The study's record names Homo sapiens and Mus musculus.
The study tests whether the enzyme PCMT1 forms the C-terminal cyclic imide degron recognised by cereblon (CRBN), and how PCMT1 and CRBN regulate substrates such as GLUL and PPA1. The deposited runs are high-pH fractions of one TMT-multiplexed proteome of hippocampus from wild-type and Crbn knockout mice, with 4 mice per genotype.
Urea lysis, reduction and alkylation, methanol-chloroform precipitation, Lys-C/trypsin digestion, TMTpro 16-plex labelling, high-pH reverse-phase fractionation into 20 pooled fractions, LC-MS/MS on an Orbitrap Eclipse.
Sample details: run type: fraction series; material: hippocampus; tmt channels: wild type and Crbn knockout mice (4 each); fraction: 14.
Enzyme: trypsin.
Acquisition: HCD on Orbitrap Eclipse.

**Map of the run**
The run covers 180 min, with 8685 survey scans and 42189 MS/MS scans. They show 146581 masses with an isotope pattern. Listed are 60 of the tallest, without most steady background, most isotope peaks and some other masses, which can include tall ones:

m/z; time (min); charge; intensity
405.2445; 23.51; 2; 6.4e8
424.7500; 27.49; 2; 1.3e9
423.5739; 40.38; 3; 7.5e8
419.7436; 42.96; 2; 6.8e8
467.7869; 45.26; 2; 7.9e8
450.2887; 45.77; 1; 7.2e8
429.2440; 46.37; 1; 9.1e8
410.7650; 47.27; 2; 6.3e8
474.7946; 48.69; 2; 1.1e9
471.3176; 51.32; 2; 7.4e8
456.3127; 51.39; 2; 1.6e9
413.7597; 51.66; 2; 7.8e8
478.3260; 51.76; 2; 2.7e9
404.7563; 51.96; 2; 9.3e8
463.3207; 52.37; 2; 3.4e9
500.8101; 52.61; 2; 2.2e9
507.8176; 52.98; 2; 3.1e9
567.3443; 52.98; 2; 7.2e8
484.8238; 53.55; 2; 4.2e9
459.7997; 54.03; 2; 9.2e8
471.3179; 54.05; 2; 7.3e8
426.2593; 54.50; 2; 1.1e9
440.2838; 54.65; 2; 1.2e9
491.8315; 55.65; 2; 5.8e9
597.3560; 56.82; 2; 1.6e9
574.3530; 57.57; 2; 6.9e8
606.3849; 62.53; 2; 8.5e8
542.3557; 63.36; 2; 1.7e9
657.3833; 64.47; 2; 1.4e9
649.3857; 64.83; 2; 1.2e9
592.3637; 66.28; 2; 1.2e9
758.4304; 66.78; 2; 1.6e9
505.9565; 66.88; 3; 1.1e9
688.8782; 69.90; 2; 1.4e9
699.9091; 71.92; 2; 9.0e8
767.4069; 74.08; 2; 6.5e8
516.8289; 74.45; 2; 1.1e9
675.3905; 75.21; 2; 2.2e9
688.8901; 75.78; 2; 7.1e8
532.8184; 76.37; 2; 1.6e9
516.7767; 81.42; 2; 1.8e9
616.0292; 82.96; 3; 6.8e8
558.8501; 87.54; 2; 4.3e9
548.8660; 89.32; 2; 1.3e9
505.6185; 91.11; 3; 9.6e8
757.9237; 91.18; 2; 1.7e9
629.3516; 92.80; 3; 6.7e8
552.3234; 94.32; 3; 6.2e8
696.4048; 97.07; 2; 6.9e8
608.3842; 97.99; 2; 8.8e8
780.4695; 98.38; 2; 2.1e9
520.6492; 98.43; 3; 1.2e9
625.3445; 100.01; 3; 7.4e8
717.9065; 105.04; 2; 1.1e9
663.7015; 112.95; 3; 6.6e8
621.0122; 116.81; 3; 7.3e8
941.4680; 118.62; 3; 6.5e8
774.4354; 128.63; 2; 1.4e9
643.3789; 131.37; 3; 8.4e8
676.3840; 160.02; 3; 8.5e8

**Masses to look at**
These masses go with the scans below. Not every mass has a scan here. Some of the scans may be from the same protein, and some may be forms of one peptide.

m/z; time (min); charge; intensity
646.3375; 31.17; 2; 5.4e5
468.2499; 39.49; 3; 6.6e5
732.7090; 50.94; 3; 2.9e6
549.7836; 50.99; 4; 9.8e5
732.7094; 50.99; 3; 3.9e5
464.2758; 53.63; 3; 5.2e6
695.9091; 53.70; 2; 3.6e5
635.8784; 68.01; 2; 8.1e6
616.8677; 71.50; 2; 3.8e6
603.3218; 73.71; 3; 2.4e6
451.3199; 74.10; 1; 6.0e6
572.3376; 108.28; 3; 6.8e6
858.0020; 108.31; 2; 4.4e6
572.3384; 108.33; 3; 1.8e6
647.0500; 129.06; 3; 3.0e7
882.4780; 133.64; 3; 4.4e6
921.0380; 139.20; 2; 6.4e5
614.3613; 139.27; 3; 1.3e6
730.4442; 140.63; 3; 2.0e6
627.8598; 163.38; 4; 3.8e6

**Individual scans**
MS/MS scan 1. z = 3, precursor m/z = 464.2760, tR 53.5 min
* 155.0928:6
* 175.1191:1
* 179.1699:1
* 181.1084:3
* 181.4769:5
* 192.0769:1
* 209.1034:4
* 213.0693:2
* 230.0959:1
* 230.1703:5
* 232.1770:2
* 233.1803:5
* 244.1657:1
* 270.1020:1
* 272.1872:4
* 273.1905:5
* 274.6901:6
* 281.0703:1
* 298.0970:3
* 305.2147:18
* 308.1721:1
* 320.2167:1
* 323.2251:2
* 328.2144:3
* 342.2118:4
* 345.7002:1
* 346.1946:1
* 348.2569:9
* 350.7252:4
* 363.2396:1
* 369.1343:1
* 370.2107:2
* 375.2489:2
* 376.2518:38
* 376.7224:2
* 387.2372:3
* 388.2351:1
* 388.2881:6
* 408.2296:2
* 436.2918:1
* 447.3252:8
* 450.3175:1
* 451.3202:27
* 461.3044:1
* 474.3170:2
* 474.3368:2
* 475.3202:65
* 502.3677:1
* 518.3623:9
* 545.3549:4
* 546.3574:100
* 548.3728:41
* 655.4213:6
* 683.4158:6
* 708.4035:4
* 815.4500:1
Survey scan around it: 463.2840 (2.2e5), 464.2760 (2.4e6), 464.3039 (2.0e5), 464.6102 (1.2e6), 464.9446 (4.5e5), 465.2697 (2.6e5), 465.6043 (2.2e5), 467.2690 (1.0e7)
Ions assigned: [(451.3202, "y1"), (548.3728, "y2"), (274.6901, "y2^2"), (708.4035, "y3"), (376.2518, "b1"), (475.3202, "b2"), (546.3574, "b3"), (683.4158, "b4"), (342.2118, "b4^2"), (346.1946, "y3-NH3^2"), (348.2569, "a1"), (447.3252, "a2"), (518.3623, "a3"), (655.4213, "a4"), (181.1084, "int. AH-CO"), (209.1034, "int. AH"), (270.1020, "int. HC(+57.02)-CO"), (298.0970, "int. HC(+57.02)"), (308.1721, "int. VAH"), (369.1343, "int. AHC(+57.02)"), (305.2147, "intact tag")]
Candidate: (+304.21)-AVAHC(+57.02)PK(+304.21) (prob. 99%)

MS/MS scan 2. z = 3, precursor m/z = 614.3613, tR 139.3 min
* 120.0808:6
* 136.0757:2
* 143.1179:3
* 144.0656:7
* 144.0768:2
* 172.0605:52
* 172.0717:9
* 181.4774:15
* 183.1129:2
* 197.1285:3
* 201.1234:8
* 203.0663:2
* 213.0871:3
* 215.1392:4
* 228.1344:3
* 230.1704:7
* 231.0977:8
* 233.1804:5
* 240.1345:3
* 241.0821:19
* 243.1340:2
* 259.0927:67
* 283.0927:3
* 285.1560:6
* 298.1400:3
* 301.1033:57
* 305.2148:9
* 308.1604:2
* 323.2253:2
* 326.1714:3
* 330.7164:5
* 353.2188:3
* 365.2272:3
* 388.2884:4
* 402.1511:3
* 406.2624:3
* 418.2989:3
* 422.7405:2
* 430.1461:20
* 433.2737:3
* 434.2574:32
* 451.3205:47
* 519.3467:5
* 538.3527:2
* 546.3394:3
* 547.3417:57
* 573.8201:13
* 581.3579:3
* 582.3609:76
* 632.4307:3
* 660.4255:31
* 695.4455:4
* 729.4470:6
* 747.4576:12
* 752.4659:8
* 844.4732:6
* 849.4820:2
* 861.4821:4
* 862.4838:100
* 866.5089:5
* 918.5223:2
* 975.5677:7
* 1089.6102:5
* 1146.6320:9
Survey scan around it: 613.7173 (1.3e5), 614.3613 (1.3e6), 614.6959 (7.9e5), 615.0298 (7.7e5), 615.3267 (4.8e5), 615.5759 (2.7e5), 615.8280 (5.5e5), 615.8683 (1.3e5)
Ions assigned: [(451.3205, "y1"), (582.3609, "y2"), (695.4455, "y3"), (752.4659, "y4"), (866.5089, "y5"), (434.2574, "b1"), (547.3417, "b2"), (660.4255, "b3"), (747.4576, "b4"), (862.4838, "b5"), (975.5677, "b6"), (1089.6102, "b7"), (1146.6320, "b8"), (849.4820, "y5-NH3"), (729.4470, "b4-H2O"), (844.4732, "b5-H2O"), (406.2624, "a1"), (519.3467, "a2"), (632.4307, "a3"), (144.0768, "int. NG-CO"), (172.0717, "int. NG"), (183.1129, "int. LS-H2O"), (201.1234, "int. LS"), (203.0663, "int. SD"), (228.1344, "int. IN"), (285.1560, "int. ING"), (305.2148, "intact tag")]
Candidate: (+304.21)-EILSDINGIMK(+304.21) (prob. 99%)

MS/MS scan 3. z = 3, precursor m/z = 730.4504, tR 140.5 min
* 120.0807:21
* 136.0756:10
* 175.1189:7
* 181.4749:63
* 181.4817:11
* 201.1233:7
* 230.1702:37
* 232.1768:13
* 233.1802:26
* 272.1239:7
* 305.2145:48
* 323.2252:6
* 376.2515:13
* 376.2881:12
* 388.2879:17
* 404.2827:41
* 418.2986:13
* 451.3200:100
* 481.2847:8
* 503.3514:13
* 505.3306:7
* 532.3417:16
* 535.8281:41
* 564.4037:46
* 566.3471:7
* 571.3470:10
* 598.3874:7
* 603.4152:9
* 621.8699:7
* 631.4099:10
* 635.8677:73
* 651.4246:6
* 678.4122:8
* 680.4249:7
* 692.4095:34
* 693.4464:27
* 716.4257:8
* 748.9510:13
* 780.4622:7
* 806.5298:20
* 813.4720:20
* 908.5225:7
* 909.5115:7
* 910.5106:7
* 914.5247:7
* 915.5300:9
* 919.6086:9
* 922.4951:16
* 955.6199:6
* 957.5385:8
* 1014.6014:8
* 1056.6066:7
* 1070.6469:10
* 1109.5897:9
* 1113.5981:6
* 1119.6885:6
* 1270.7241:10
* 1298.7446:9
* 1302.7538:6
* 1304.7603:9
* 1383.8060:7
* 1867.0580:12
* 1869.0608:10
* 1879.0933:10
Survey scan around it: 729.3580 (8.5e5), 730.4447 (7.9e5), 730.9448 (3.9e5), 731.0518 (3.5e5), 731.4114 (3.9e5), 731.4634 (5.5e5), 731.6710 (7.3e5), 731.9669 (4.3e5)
Ions assigned: [(451.3200, "y1"), (564.4037, "y2"), (693.4464, "y3"), (806.5298, "y4"), (919.6086, "y5"), (1119.6885, "y7"), (376.2515, "b1"), (955.6199, "b3"), (1070.6469, "b4"), (535.8281, "b4^2"), (571.3470, "b5^2"), (1270.7241, "b6"), (635.8677, "b6^2"), (1383.8060, "b7"), (692.4095, "b7^2"), (748.9510, "b8^2"), (813.4720, "b9^2"), (120.0807, "immonium F"), (305.2145, "intact tag")]
Candidate: (+304.21)-AK(+304.21)FDAELLEIK(+304.21) (prob. 99%)

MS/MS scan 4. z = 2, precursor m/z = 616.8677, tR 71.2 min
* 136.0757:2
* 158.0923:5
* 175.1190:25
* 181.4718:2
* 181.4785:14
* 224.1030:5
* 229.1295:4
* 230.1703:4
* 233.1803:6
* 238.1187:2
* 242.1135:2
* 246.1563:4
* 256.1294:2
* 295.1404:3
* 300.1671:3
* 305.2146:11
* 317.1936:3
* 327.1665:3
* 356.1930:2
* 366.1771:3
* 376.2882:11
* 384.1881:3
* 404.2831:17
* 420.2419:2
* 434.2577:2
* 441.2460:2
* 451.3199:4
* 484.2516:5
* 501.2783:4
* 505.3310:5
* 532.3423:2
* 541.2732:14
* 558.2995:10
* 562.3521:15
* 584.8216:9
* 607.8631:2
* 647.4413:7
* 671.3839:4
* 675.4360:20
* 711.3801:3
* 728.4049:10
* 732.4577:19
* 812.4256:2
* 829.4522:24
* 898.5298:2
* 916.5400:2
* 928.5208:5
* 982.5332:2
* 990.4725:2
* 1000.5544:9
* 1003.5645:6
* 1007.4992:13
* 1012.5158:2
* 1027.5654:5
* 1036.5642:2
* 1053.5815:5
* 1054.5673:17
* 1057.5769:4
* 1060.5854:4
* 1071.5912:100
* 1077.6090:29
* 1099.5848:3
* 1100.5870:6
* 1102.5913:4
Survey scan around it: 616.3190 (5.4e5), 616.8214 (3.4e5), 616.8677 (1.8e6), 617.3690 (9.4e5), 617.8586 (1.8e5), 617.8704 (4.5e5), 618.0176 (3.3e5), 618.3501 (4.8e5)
Ions assigned: [(175.1190, "y1"), (246.1563, "y2"), (317.1936, "y3"), (501.2783, "y5"), (558.2995, "y6"), (671.3839, "y7"), (728.4049, "y8"), (829.4522, "y9"), (404.2831, "b1"), (505.3310, "b2"), (562.3521, "b3"), (675.4360, "b4"), (732.4577, "b5"), (916.5400, "b7"), (158.0923, "y1-NH3"), (229.1295, "y2-NH3"), (300.1671, "y3-NH3"), (484.2516, "y5-NH3"), (541.2732, "y6-NH3"), (711.3801, "y8-NH3"), (356.1930, "y8-NH3^2"), (812.4256, "y9-NH3"), (898.5298, "b7-H2O"), (376.2882, "a1"), (647.4413, "a4"), (607.8631, "p-H2O^2"), (224.1030, "int. GPS-H2O"), (238.1187, "int. PSA-H2O"), (242.1135, "int. GPS"), (256.1294, "int. PSA"), (327.1665, "int. PSAA"), (305.2146, "intact tag")]
Candidate: (+304.21)-VTGIGPSAAR (prob. 99%)

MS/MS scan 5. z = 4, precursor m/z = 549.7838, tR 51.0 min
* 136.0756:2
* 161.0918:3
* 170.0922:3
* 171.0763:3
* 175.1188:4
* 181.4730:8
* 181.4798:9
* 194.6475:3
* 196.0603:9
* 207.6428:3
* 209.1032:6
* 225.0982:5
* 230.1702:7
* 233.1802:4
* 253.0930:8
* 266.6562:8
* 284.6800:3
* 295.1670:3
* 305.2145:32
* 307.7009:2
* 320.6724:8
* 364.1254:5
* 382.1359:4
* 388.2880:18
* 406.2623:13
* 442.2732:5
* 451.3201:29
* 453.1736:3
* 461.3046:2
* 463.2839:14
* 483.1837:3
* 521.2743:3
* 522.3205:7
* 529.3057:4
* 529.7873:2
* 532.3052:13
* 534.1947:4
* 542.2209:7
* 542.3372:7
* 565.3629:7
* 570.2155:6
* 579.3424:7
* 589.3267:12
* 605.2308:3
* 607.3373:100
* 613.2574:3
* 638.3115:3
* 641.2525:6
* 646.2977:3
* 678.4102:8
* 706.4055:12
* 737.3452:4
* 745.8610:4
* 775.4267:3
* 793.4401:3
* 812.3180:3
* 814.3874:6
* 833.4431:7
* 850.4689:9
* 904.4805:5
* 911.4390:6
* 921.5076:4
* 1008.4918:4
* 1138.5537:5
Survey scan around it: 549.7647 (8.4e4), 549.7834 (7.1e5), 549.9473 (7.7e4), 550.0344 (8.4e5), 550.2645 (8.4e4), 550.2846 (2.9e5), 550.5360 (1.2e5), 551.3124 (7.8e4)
Ions assigned: [(451.3201, "y1"), (565.3629, "y2"), (850.4689, "y5"), (921.5076, "y6"), (529.7873, "y7^2"), (745.8610, "y11^2"), (406.2623, "b1"), (463.2839, "b2"), (607.3373, "b4"), (706.4055, "b5"), (793.4401, "b6"), (1138.5537, "b9"), (638.3115, "b10^2"), (833.4431, "y5-NH3"), (904.4805, "y6-NH3"), (521.2743, "y7-NH3^2"), (737.3452, "y11-NH3^2"), (532.3052, "b3-H2O"), (589.3267, "b4-H2O"), (775.4267, "b6-H2O"), (522.3205, "a3"), (579.3424, "a4"), (678.4102, "a5"), (209.1032, "int. HA"), (225.0982, "int. DH-CO"), (253.0930, "int. DH"), (364.1254, "int. EDH-H2O"), (382.1359, "int. EDH"), (453.1736, "int. EDHA"), (483.1837, "int. TEDH"), (305.2145, "intact tag")]
Candidate: (+304.21)-TGSGVSTEDHAGNNNK(+304.21) (prob. 98%)

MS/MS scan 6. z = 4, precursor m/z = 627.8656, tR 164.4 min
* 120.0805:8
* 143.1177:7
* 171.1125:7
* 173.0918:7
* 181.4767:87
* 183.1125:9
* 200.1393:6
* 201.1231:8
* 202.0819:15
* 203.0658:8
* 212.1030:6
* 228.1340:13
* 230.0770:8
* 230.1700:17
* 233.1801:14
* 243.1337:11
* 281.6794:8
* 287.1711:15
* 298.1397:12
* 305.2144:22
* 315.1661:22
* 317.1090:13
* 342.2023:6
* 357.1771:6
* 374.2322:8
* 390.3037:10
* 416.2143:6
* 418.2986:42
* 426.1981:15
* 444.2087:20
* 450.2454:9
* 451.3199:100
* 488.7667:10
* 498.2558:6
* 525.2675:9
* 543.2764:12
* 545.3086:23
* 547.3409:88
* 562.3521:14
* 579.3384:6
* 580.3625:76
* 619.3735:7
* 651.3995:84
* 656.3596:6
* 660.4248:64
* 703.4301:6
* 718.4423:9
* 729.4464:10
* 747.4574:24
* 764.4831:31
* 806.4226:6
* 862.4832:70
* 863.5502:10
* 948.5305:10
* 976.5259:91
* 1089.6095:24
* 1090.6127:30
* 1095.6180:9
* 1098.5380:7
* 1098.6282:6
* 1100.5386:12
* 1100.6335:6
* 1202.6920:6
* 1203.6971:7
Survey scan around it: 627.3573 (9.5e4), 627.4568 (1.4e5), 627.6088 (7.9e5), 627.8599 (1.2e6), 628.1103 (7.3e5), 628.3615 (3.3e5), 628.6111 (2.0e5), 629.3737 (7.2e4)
Ions assigned: [(451.3199, "y1"), (580.3625, "y2"), (651.3995, "y3"), (764.4831, "y4"), (863.5502, "y5"), (418.2986, "b1"), (547.3409, "b2"), (660.4248, "b3"), (747.4574, "b4"), (862.4832, "b5"), (976.5259, "b6"), (1089.6095, "b7"), (1202.6920, "b8"), (562.3521, "y2-H2O"), (281.6794, "y2-H2O^2"), (374.2322, "y4-NH3^2"), (729.4464, "b4-H2O"), (390.3037, "a1"), (948.5305, "a6"), (143.1177, "int. GL-CO"), (171.1125, "int. GL"), (183.1125, "int. LS-H2O"), (200.1393, "int. NI-CO"), (201.1231, "int. LS"), (202.0819, "int. SGG"), (203.0658, "int. SD"), (228.1340, "int. NI"), (230.0770, "int. DN"), (243.1337, "int. EL"), (315.1661, "int. ISGG"), (317.1090, "int. SDN"), (342.2023, "int. LEV"), (357.1771, "int. GGLE"), (305.2144, "intact tag"), (1090.6127, "b7 M+1"), (1203.6971, "b8 M+1")]
Candidate: (+304.21)-LELSDNIISGGLEVLAEK(+304.21) (prob. 99%)

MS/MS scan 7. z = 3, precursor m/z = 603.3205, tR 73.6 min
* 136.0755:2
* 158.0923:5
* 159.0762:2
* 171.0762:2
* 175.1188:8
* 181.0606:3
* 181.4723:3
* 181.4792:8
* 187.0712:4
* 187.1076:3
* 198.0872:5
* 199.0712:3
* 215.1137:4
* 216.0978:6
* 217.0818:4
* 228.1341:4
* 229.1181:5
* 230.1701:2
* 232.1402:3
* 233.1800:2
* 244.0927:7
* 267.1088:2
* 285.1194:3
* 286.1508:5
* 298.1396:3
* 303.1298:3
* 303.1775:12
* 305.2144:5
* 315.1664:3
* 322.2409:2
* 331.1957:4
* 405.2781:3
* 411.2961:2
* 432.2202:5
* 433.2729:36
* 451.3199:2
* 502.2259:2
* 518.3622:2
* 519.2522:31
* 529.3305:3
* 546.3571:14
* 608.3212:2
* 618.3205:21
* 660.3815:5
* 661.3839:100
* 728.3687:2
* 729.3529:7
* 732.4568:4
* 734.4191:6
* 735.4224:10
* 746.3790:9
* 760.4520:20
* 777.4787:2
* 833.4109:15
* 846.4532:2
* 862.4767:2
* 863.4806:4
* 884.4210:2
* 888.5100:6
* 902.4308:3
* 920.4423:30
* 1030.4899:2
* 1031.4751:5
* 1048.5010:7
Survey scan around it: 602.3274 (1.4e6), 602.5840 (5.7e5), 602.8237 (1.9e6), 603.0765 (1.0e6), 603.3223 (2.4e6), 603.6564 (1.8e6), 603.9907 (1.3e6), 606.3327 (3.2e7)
Ions assigned: [(175.1188, "y1"), (232.1402, "y2"), (303.1775, "y3"), (432.2202, "y4"), (519.2522, "y5"), (618.3205, "y6"), (746.3790, "y7"), (833.4109, "y8"), (920.4423, "y9"), (1048.5010, "y10"), (433.2729, "b1"), (546.3571, "b2"), (661.3839, "b3"), (760.4520, "b4"), (888.5100, "b5"), (158.0923, "y1-NH3"), (215.1137, "y2-NH3"), (286.1508, "y3-NH3"), (502.2259, "y5-NH3"), (728.3687, "y7-H2O"), (729.3529, "y7-NH3"), (902.4308, "y9-H2O"), (1030.4899, "y10-H2O"), (1031.4751, "y10-NH3"), (529.3305, "b2-NH3"), (405.2781, "a1"), (518.3622, "a2"), (732.4568, "a4"), (187.1076, "int. VS"), (198.0872, "int. QS-H2O"), (199.0712, "int. SE-H2O"), (216.0978, "int. QS"), (217.0818, "int. SE"), (228.1341, "int. VQ"), (229.1181, "int. LD"), (285.1194, "int. QSS-H2O"), (303.1298, "int. QSS"), (315.1664, "int. VQS"), (305.2144, "intact tag")]
Candidate: (+304.21)-QLDVQSSQVSEAGR (prob. 99%)

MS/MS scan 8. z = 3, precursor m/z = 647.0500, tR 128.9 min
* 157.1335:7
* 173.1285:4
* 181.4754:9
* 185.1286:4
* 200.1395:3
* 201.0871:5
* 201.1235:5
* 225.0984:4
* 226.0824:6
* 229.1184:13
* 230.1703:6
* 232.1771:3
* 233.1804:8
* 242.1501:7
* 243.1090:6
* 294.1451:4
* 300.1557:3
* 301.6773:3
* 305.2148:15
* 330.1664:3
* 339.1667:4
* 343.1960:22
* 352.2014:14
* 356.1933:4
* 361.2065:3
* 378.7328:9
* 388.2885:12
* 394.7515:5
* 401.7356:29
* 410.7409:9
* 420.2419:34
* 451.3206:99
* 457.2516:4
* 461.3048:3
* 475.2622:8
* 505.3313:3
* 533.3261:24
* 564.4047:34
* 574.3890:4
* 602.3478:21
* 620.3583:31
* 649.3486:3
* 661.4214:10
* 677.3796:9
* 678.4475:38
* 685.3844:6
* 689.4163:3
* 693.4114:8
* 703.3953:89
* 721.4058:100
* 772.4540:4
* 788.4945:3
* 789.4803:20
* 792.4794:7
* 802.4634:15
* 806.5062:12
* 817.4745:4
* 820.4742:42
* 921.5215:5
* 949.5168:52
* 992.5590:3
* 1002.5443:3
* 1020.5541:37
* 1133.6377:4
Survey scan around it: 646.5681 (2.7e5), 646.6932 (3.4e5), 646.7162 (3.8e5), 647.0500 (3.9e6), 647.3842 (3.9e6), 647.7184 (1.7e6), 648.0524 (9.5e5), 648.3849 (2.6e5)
Ions assigned: [(451.3206, "y1"), (564.4047, "y2"), (678.4475, "y3"), (806.5062, "y4"), (420.2419, "b1"), (533.3261, "b2"), (620.3583, "b3"), (721.4058, "b4"), (820.4742, "b5"), (949.5168, "b6"), (1020.5541, "b7"), (1133.6377, "b8"), (661.4214, "y3-NH3"), (788.4945, "y4-H2O"), (789.4803, "y4-NH3"), (602.3478, "b3-H2O"), (703.3953, "b4-H2O"), (802.4634, "b5-H2O"), (1002.5443, "b7-H2O"), (505.3313, "a2"), (693.4114, "a4"), (792.4794, "a5"), (921.5215, "a6"), (992.5590, "a7"), (157.1335, "int. AL-CO"), (173.1285, "int. LS-CO"), (185.1286, "int. AL"), (201.0871, "int. EA"), (201.1235, "int. LS"), (229.1184, "int. VE"), (242.1501, "int. LQ"), (243.1090, "int. QN"), (300.1557, "int. VEA"), (330.1664, "int. TVE"), (356.1933, "int. LQN"), (305.2148, "intact tag")]
Candidate: (+304.21)-DLSTVEALQNLK(+304.21) (prob. 99%)

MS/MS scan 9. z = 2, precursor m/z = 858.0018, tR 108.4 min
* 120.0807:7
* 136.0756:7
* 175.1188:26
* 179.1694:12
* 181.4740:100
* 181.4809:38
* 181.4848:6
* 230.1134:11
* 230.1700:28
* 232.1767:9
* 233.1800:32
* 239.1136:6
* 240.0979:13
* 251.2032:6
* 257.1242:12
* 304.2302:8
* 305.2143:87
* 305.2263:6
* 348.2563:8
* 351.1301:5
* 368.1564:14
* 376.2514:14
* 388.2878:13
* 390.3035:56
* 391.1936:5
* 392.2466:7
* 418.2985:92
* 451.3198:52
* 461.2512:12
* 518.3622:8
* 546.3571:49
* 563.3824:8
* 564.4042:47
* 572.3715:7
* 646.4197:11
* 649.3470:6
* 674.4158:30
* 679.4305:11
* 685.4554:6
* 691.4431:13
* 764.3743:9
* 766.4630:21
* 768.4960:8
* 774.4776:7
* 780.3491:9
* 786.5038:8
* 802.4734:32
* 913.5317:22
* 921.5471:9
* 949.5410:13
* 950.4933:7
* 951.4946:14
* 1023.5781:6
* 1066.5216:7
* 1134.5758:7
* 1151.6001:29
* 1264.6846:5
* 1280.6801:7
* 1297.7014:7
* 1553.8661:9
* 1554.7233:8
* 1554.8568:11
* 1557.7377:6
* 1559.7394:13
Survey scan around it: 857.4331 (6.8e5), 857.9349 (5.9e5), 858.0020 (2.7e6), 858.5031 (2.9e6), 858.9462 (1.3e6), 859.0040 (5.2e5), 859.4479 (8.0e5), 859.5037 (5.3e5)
Ions assigned: [(451.3198, "y1"), (564.4042, "y2"), (679.4305, "y3"), (766.4630, "y4"), (913.5317, "y5"), (1297.7014, "y8"), (418.2985, "b1"), (546.3571, "b2"), (674.4158, "b3"), (802.4734, "b4"), (949.5410, "b5"), (1151.6001, "b7"), (1264.6846, "b8"), (1023.5781, "y6-H2O"), (1280.6801, "y8-NH3"), (1134.5758, "b7-NH3"), (390.3035, "a1"), (518.3622, "a2"), (646.4197, "a3"), (774.4776, "a4"), (921.5471, "a5"), (257.1242, "int. QQ"), (120.0807, "immonium F"), (305.2143, "intact tag")]
Candidate: (+304.21)-IQQQFSDLK(+304.21) (prob. 99%)

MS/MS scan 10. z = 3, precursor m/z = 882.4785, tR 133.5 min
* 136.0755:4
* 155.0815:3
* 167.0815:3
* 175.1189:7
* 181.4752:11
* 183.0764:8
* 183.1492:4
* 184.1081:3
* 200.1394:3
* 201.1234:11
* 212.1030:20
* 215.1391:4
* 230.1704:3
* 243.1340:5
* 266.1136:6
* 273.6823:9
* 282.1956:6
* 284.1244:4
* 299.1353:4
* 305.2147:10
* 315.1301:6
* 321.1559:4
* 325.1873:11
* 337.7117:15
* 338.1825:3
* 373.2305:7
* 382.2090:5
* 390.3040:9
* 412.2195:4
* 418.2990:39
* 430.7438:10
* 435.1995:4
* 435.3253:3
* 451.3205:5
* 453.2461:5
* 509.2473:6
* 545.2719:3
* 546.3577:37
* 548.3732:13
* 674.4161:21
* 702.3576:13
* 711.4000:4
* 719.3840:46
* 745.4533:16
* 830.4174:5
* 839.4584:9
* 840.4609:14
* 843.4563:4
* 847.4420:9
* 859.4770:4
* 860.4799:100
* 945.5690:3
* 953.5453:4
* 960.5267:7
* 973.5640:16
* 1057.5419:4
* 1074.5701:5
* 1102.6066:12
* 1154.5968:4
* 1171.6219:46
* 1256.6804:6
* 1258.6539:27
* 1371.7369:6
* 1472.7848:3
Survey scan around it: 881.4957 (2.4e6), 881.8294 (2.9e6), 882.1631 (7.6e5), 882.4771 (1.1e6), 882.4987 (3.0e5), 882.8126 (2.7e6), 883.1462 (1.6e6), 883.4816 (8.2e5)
Ions assigned: [(175.1189, "y1"), (338.1825, "y2"), (509.2473, "y4"), (719.3840, "y6"), (847.4420, "y7"), (960.5267, "y8"), (1074.5701, "y9"), (1171.6219, "y10"), (1258.6539, "y11"), (1371.7369, "y12"), (1472.7848, "y13"), (418.2990, "b1"), (546.3577, "b2"), (674.4161, "b3"), (745.4533, "b4"), (860.4799, "b5"), (973.5640, "b6"), (1102.6066, "b7"), (321.1559, "y2-NH3"), (435.1995, "y3-NH3"), (702.3576, "y6-NH3"), (830.4174, "y7-NH3"), (1057.5419, "y9-NH3"), (1154.5968, "y10-NH3"), (843.4563, "b5-NH3"), (1256.6804, "b9-H2O"), (390.3040, "a1"), (945.5690, "a6"), (184.1081, "int. PN-CO"), (201.1234, "int. LS"), (212.1030, "int. PN"), (215.1391, "int. TL"), (243.1340, "int. IE"), (299.1353, "int. SPN"), (315.1301, "int. QAD"), (325.1873, "int. PNL"), (382.2090, "int. PLGN"), (412.2195, "int. LSPN"), (453.2461, "int. PNLQ"), (545.2719, "int. PLGNY"), (136.0755, "immonium Y"), (305.2147, "intact tag")]
Candidate: (+304.21)-LQQADIEATLSPNLQPLGNYR (prob. 99%)

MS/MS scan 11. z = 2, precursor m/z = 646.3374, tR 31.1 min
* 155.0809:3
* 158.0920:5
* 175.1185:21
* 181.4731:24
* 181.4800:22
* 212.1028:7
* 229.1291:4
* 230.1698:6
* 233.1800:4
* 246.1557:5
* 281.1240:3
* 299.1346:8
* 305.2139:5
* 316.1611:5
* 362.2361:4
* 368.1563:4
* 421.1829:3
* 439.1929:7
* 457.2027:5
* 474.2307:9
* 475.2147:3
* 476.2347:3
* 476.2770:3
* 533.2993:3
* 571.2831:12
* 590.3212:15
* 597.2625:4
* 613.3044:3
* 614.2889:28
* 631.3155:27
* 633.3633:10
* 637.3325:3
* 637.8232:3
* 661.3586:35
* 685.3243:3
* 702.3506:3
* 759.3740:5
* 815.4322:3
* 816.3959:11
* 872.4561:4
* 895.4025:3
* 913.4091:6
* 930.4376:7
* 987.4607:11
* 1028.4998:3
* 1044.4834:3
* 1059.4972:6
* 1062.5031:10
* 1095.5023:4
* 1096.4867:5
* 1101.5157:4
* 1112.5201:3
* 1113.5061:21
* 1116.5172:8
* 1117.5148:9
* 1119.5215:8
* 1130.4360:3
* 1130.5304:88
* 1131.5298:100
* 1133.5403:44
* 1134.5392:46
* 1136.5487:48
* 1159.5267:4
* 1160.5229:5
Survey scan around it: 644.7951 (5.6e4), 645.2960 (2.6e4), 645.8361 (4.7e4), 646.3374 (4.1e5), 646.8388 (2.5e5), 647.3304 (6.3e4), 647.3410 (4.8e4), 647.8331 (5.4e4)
Ions assigned: [(175.1185, "y1"), (246.1557, "y2"), (631.3155, "y7"), (316.1611, "y7^2"), (702.3506, "y8"), (759.3740, "y9"), (816.3959, "y10"), (930.4376, "y11"), (362.2361, "b1"), (476.2770, "b2"), (533.2993, "b3"), (590.3212, "b4"), (661.3586, "b5"), (815.4322, "b7"), (872.4561, "b8"), (158.0920, "y1-NH3"), (229.1291, "y2-NH3"), (613.3044, "y7-H2O"), (614.2889, "y7-NH3"), (685.3243, "y8-NH3"), (913.4091, "y11-NH3"), (1028.4998, "b10-H2O"), (633.3633, "a5"), (637.3325, "p-H2O^2"), (637.8232, "p-NH3^2"), (212.1028, "int. PGG"), (299.1346, "int. PGGS"), (457.2027, "int. PGGSSA"), (305.2139, "intact tag")]
Candidate: (+304.21)-GNGGAPGGSSAR (prob. 99%)

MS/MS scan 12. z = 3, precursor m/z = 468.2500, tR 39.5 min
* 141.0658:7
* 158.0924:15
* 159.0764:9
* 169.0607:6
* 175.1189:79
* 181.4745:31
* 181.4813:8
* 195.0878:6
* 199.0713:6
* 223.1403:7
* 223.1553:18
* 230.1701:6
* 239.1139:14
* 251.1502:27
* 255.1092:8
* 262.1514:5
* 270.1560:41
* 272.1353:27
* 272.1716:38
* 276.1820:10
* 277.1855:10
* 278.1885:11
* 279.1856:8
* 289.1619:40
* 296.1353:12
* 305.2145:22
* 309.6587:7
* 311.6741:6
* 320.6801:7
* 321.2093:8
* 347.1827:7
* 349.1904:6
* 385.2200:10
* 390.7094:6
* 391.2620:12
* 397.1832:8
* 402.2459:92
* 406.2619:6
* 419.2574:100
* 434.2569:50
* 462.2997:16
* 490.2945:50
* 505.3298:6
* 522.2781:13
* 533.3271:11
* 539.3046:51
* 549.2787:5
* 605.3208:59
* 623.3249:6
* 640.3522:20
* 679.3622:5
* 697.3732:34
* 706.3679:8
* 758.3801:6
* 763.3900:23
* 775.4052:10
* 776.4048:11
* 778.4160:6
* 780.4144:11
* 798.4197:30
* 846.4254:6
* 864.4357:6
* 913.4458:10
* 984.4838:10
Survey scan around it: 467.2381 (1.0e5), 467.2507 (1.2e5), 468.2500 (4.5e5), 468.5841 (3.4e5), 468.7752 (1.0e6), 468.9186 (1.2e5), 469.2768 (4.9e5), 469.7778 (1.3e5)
Ions assigned: [(175.1189, "y1"), (289.1619, "y2"), (402.2459, "y3"), (539.3046, "y4"), (270.1560, "y4^2"), (640.3522, "y5"), (320.6801, "y5^2"), (697.3732, "y6"), (349.1904, "y6^2"), (798.4197, "y7"), (913.4458, "y8"), (984.4838, "y9"), (419.2574, "b1"), (490.2945, "b2"), (605.3208, "b3"), (706.3679, "b4"), (763.3900, "b5"), (864.4357, "b6"), (158.0924, "y1-NH3"), (272.1353, "y2-NH3"), (385.2200, "y3-NH3"), (522.2781, "y4-NH3"), (623.3249, "y5-NH3"), (311.6741, "y5-H2O^2"), (679.3622, "y6-H2O"), (780.4144, "y7-H2O"), (390.7094, "y7-H2O^2"), (846.4254, "b6-H2O"), (549.2787, "b8-NH3^2"), (391.2620, "a1"), (462.2997, "a2"), (141.0658, "int. TG-H2O"), (159.0764, "int. TG"), (223.1553, "int. HL-CO"), (239.1139, "int. TH"), (251.1502, "int. HL"), (296.1353, "int. GTH"), (397.1832, "int. TGTH"), (305.2145, "intact tag")]
Candidate: (+304.21)-NADTGTHLNR (prob. 99%)

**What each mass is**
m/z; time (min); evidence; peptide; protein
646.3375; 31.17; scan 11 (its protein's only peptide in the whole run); (+304.21)-GNGGAPGGSSAR; Zc3h6 (rests on one peptide)
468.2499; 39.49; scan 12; (+304.21)-NADTGTHLNR; Zc3h14
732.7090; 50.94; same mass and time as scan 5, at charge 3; (+304.21)-TGSGVSTEDHAGNNNK(+304.21); Pnma8b
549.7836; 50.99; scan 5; (+304.21)-TGSGVSTEDHAGNNNK(+304.21); Pnma8b
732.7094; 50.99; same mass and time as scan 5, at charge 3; (+304.21)-TGSGVSTEDHAGNNNK(+304.21); Pnma8b
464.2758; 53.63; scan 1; (+304.21)-AVAHC(+57.02)PK(+304.21); Prpf6
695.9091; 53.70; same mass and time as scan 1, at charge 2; (+304.21)-AVAHC(+57.02)PK(+304.21); Prpf6
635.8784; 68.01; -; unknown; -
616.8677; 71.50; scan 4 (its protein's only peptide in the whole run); (+304.21)-VTGIGPSAAR; Polb (rests on one peptide)
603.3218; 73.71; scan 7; (+304.21)-QLDVQSSQVSEAGR; Zc3h14
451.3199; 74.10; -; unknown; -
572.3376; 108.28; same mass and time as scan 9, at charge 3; (+304.21)-IQQQFSDLK(+304.21); Prpf6
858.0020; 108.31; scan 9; (+304.21)-IQQQFSDLK(+304.21); Prpf6
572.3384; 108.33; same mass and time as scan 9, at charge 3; (+304.21)-IQQQFSDLK(+304.21); Prpf6
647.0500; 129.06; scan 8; (+304.21)-DLSTVEALQNLK(+304.21); Anp32e
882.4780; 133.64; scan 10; (+304.21)-LQQADIEATLSPNLQPLGNYR; Pnma8b
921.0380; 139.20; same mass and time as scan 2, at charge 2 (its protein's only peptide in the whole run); (+304.21)-EILSDINGIMK(+304.21); Abcg2 (rests on one peptide)
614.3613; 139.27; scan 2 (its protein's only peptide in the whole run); (+304.21)-EILSDINGIMK(+304.21); Abcg2 (rests on one peptide)
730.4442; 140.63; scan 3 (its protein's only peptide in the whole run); (+304.21)-AK(+304.21)FDAELLEIK(+304.21); Rwdd1 (rests on one peptide)
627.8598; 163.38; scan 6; (+304.21)-LELSDNIISGGLEVLAEK(+304.21); Anp32e

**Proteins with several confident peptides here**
- Scans 1 and 9: 2 peptides of Pre-mRNA-processing factor 6 (Prpf6, Q91YR7). These scans cover residues 138-146 and 600-606 of its 941 residues.
- Scans 5 and 10: 2 peptides of PNMA family member 8B (Pnma8b, G3X9N3). These scans cover residues 30-50 and 602-617 of its 661 residues.
- Scans 6 and 8: 2 peptides of Acidic leucine-rich nuclear phosphoprotein 32 family member E (Anp32e, P97822). These scans cover residues 69-86 and 102-113 of its 260 residues.
- Scans 7 and 12: 2 peptides of Zinc finger CCCH domain-containing protein 14 (Zc3h14, Q8BJ05). These scans cover residues 222-231 and 246-259 of its 735 residues.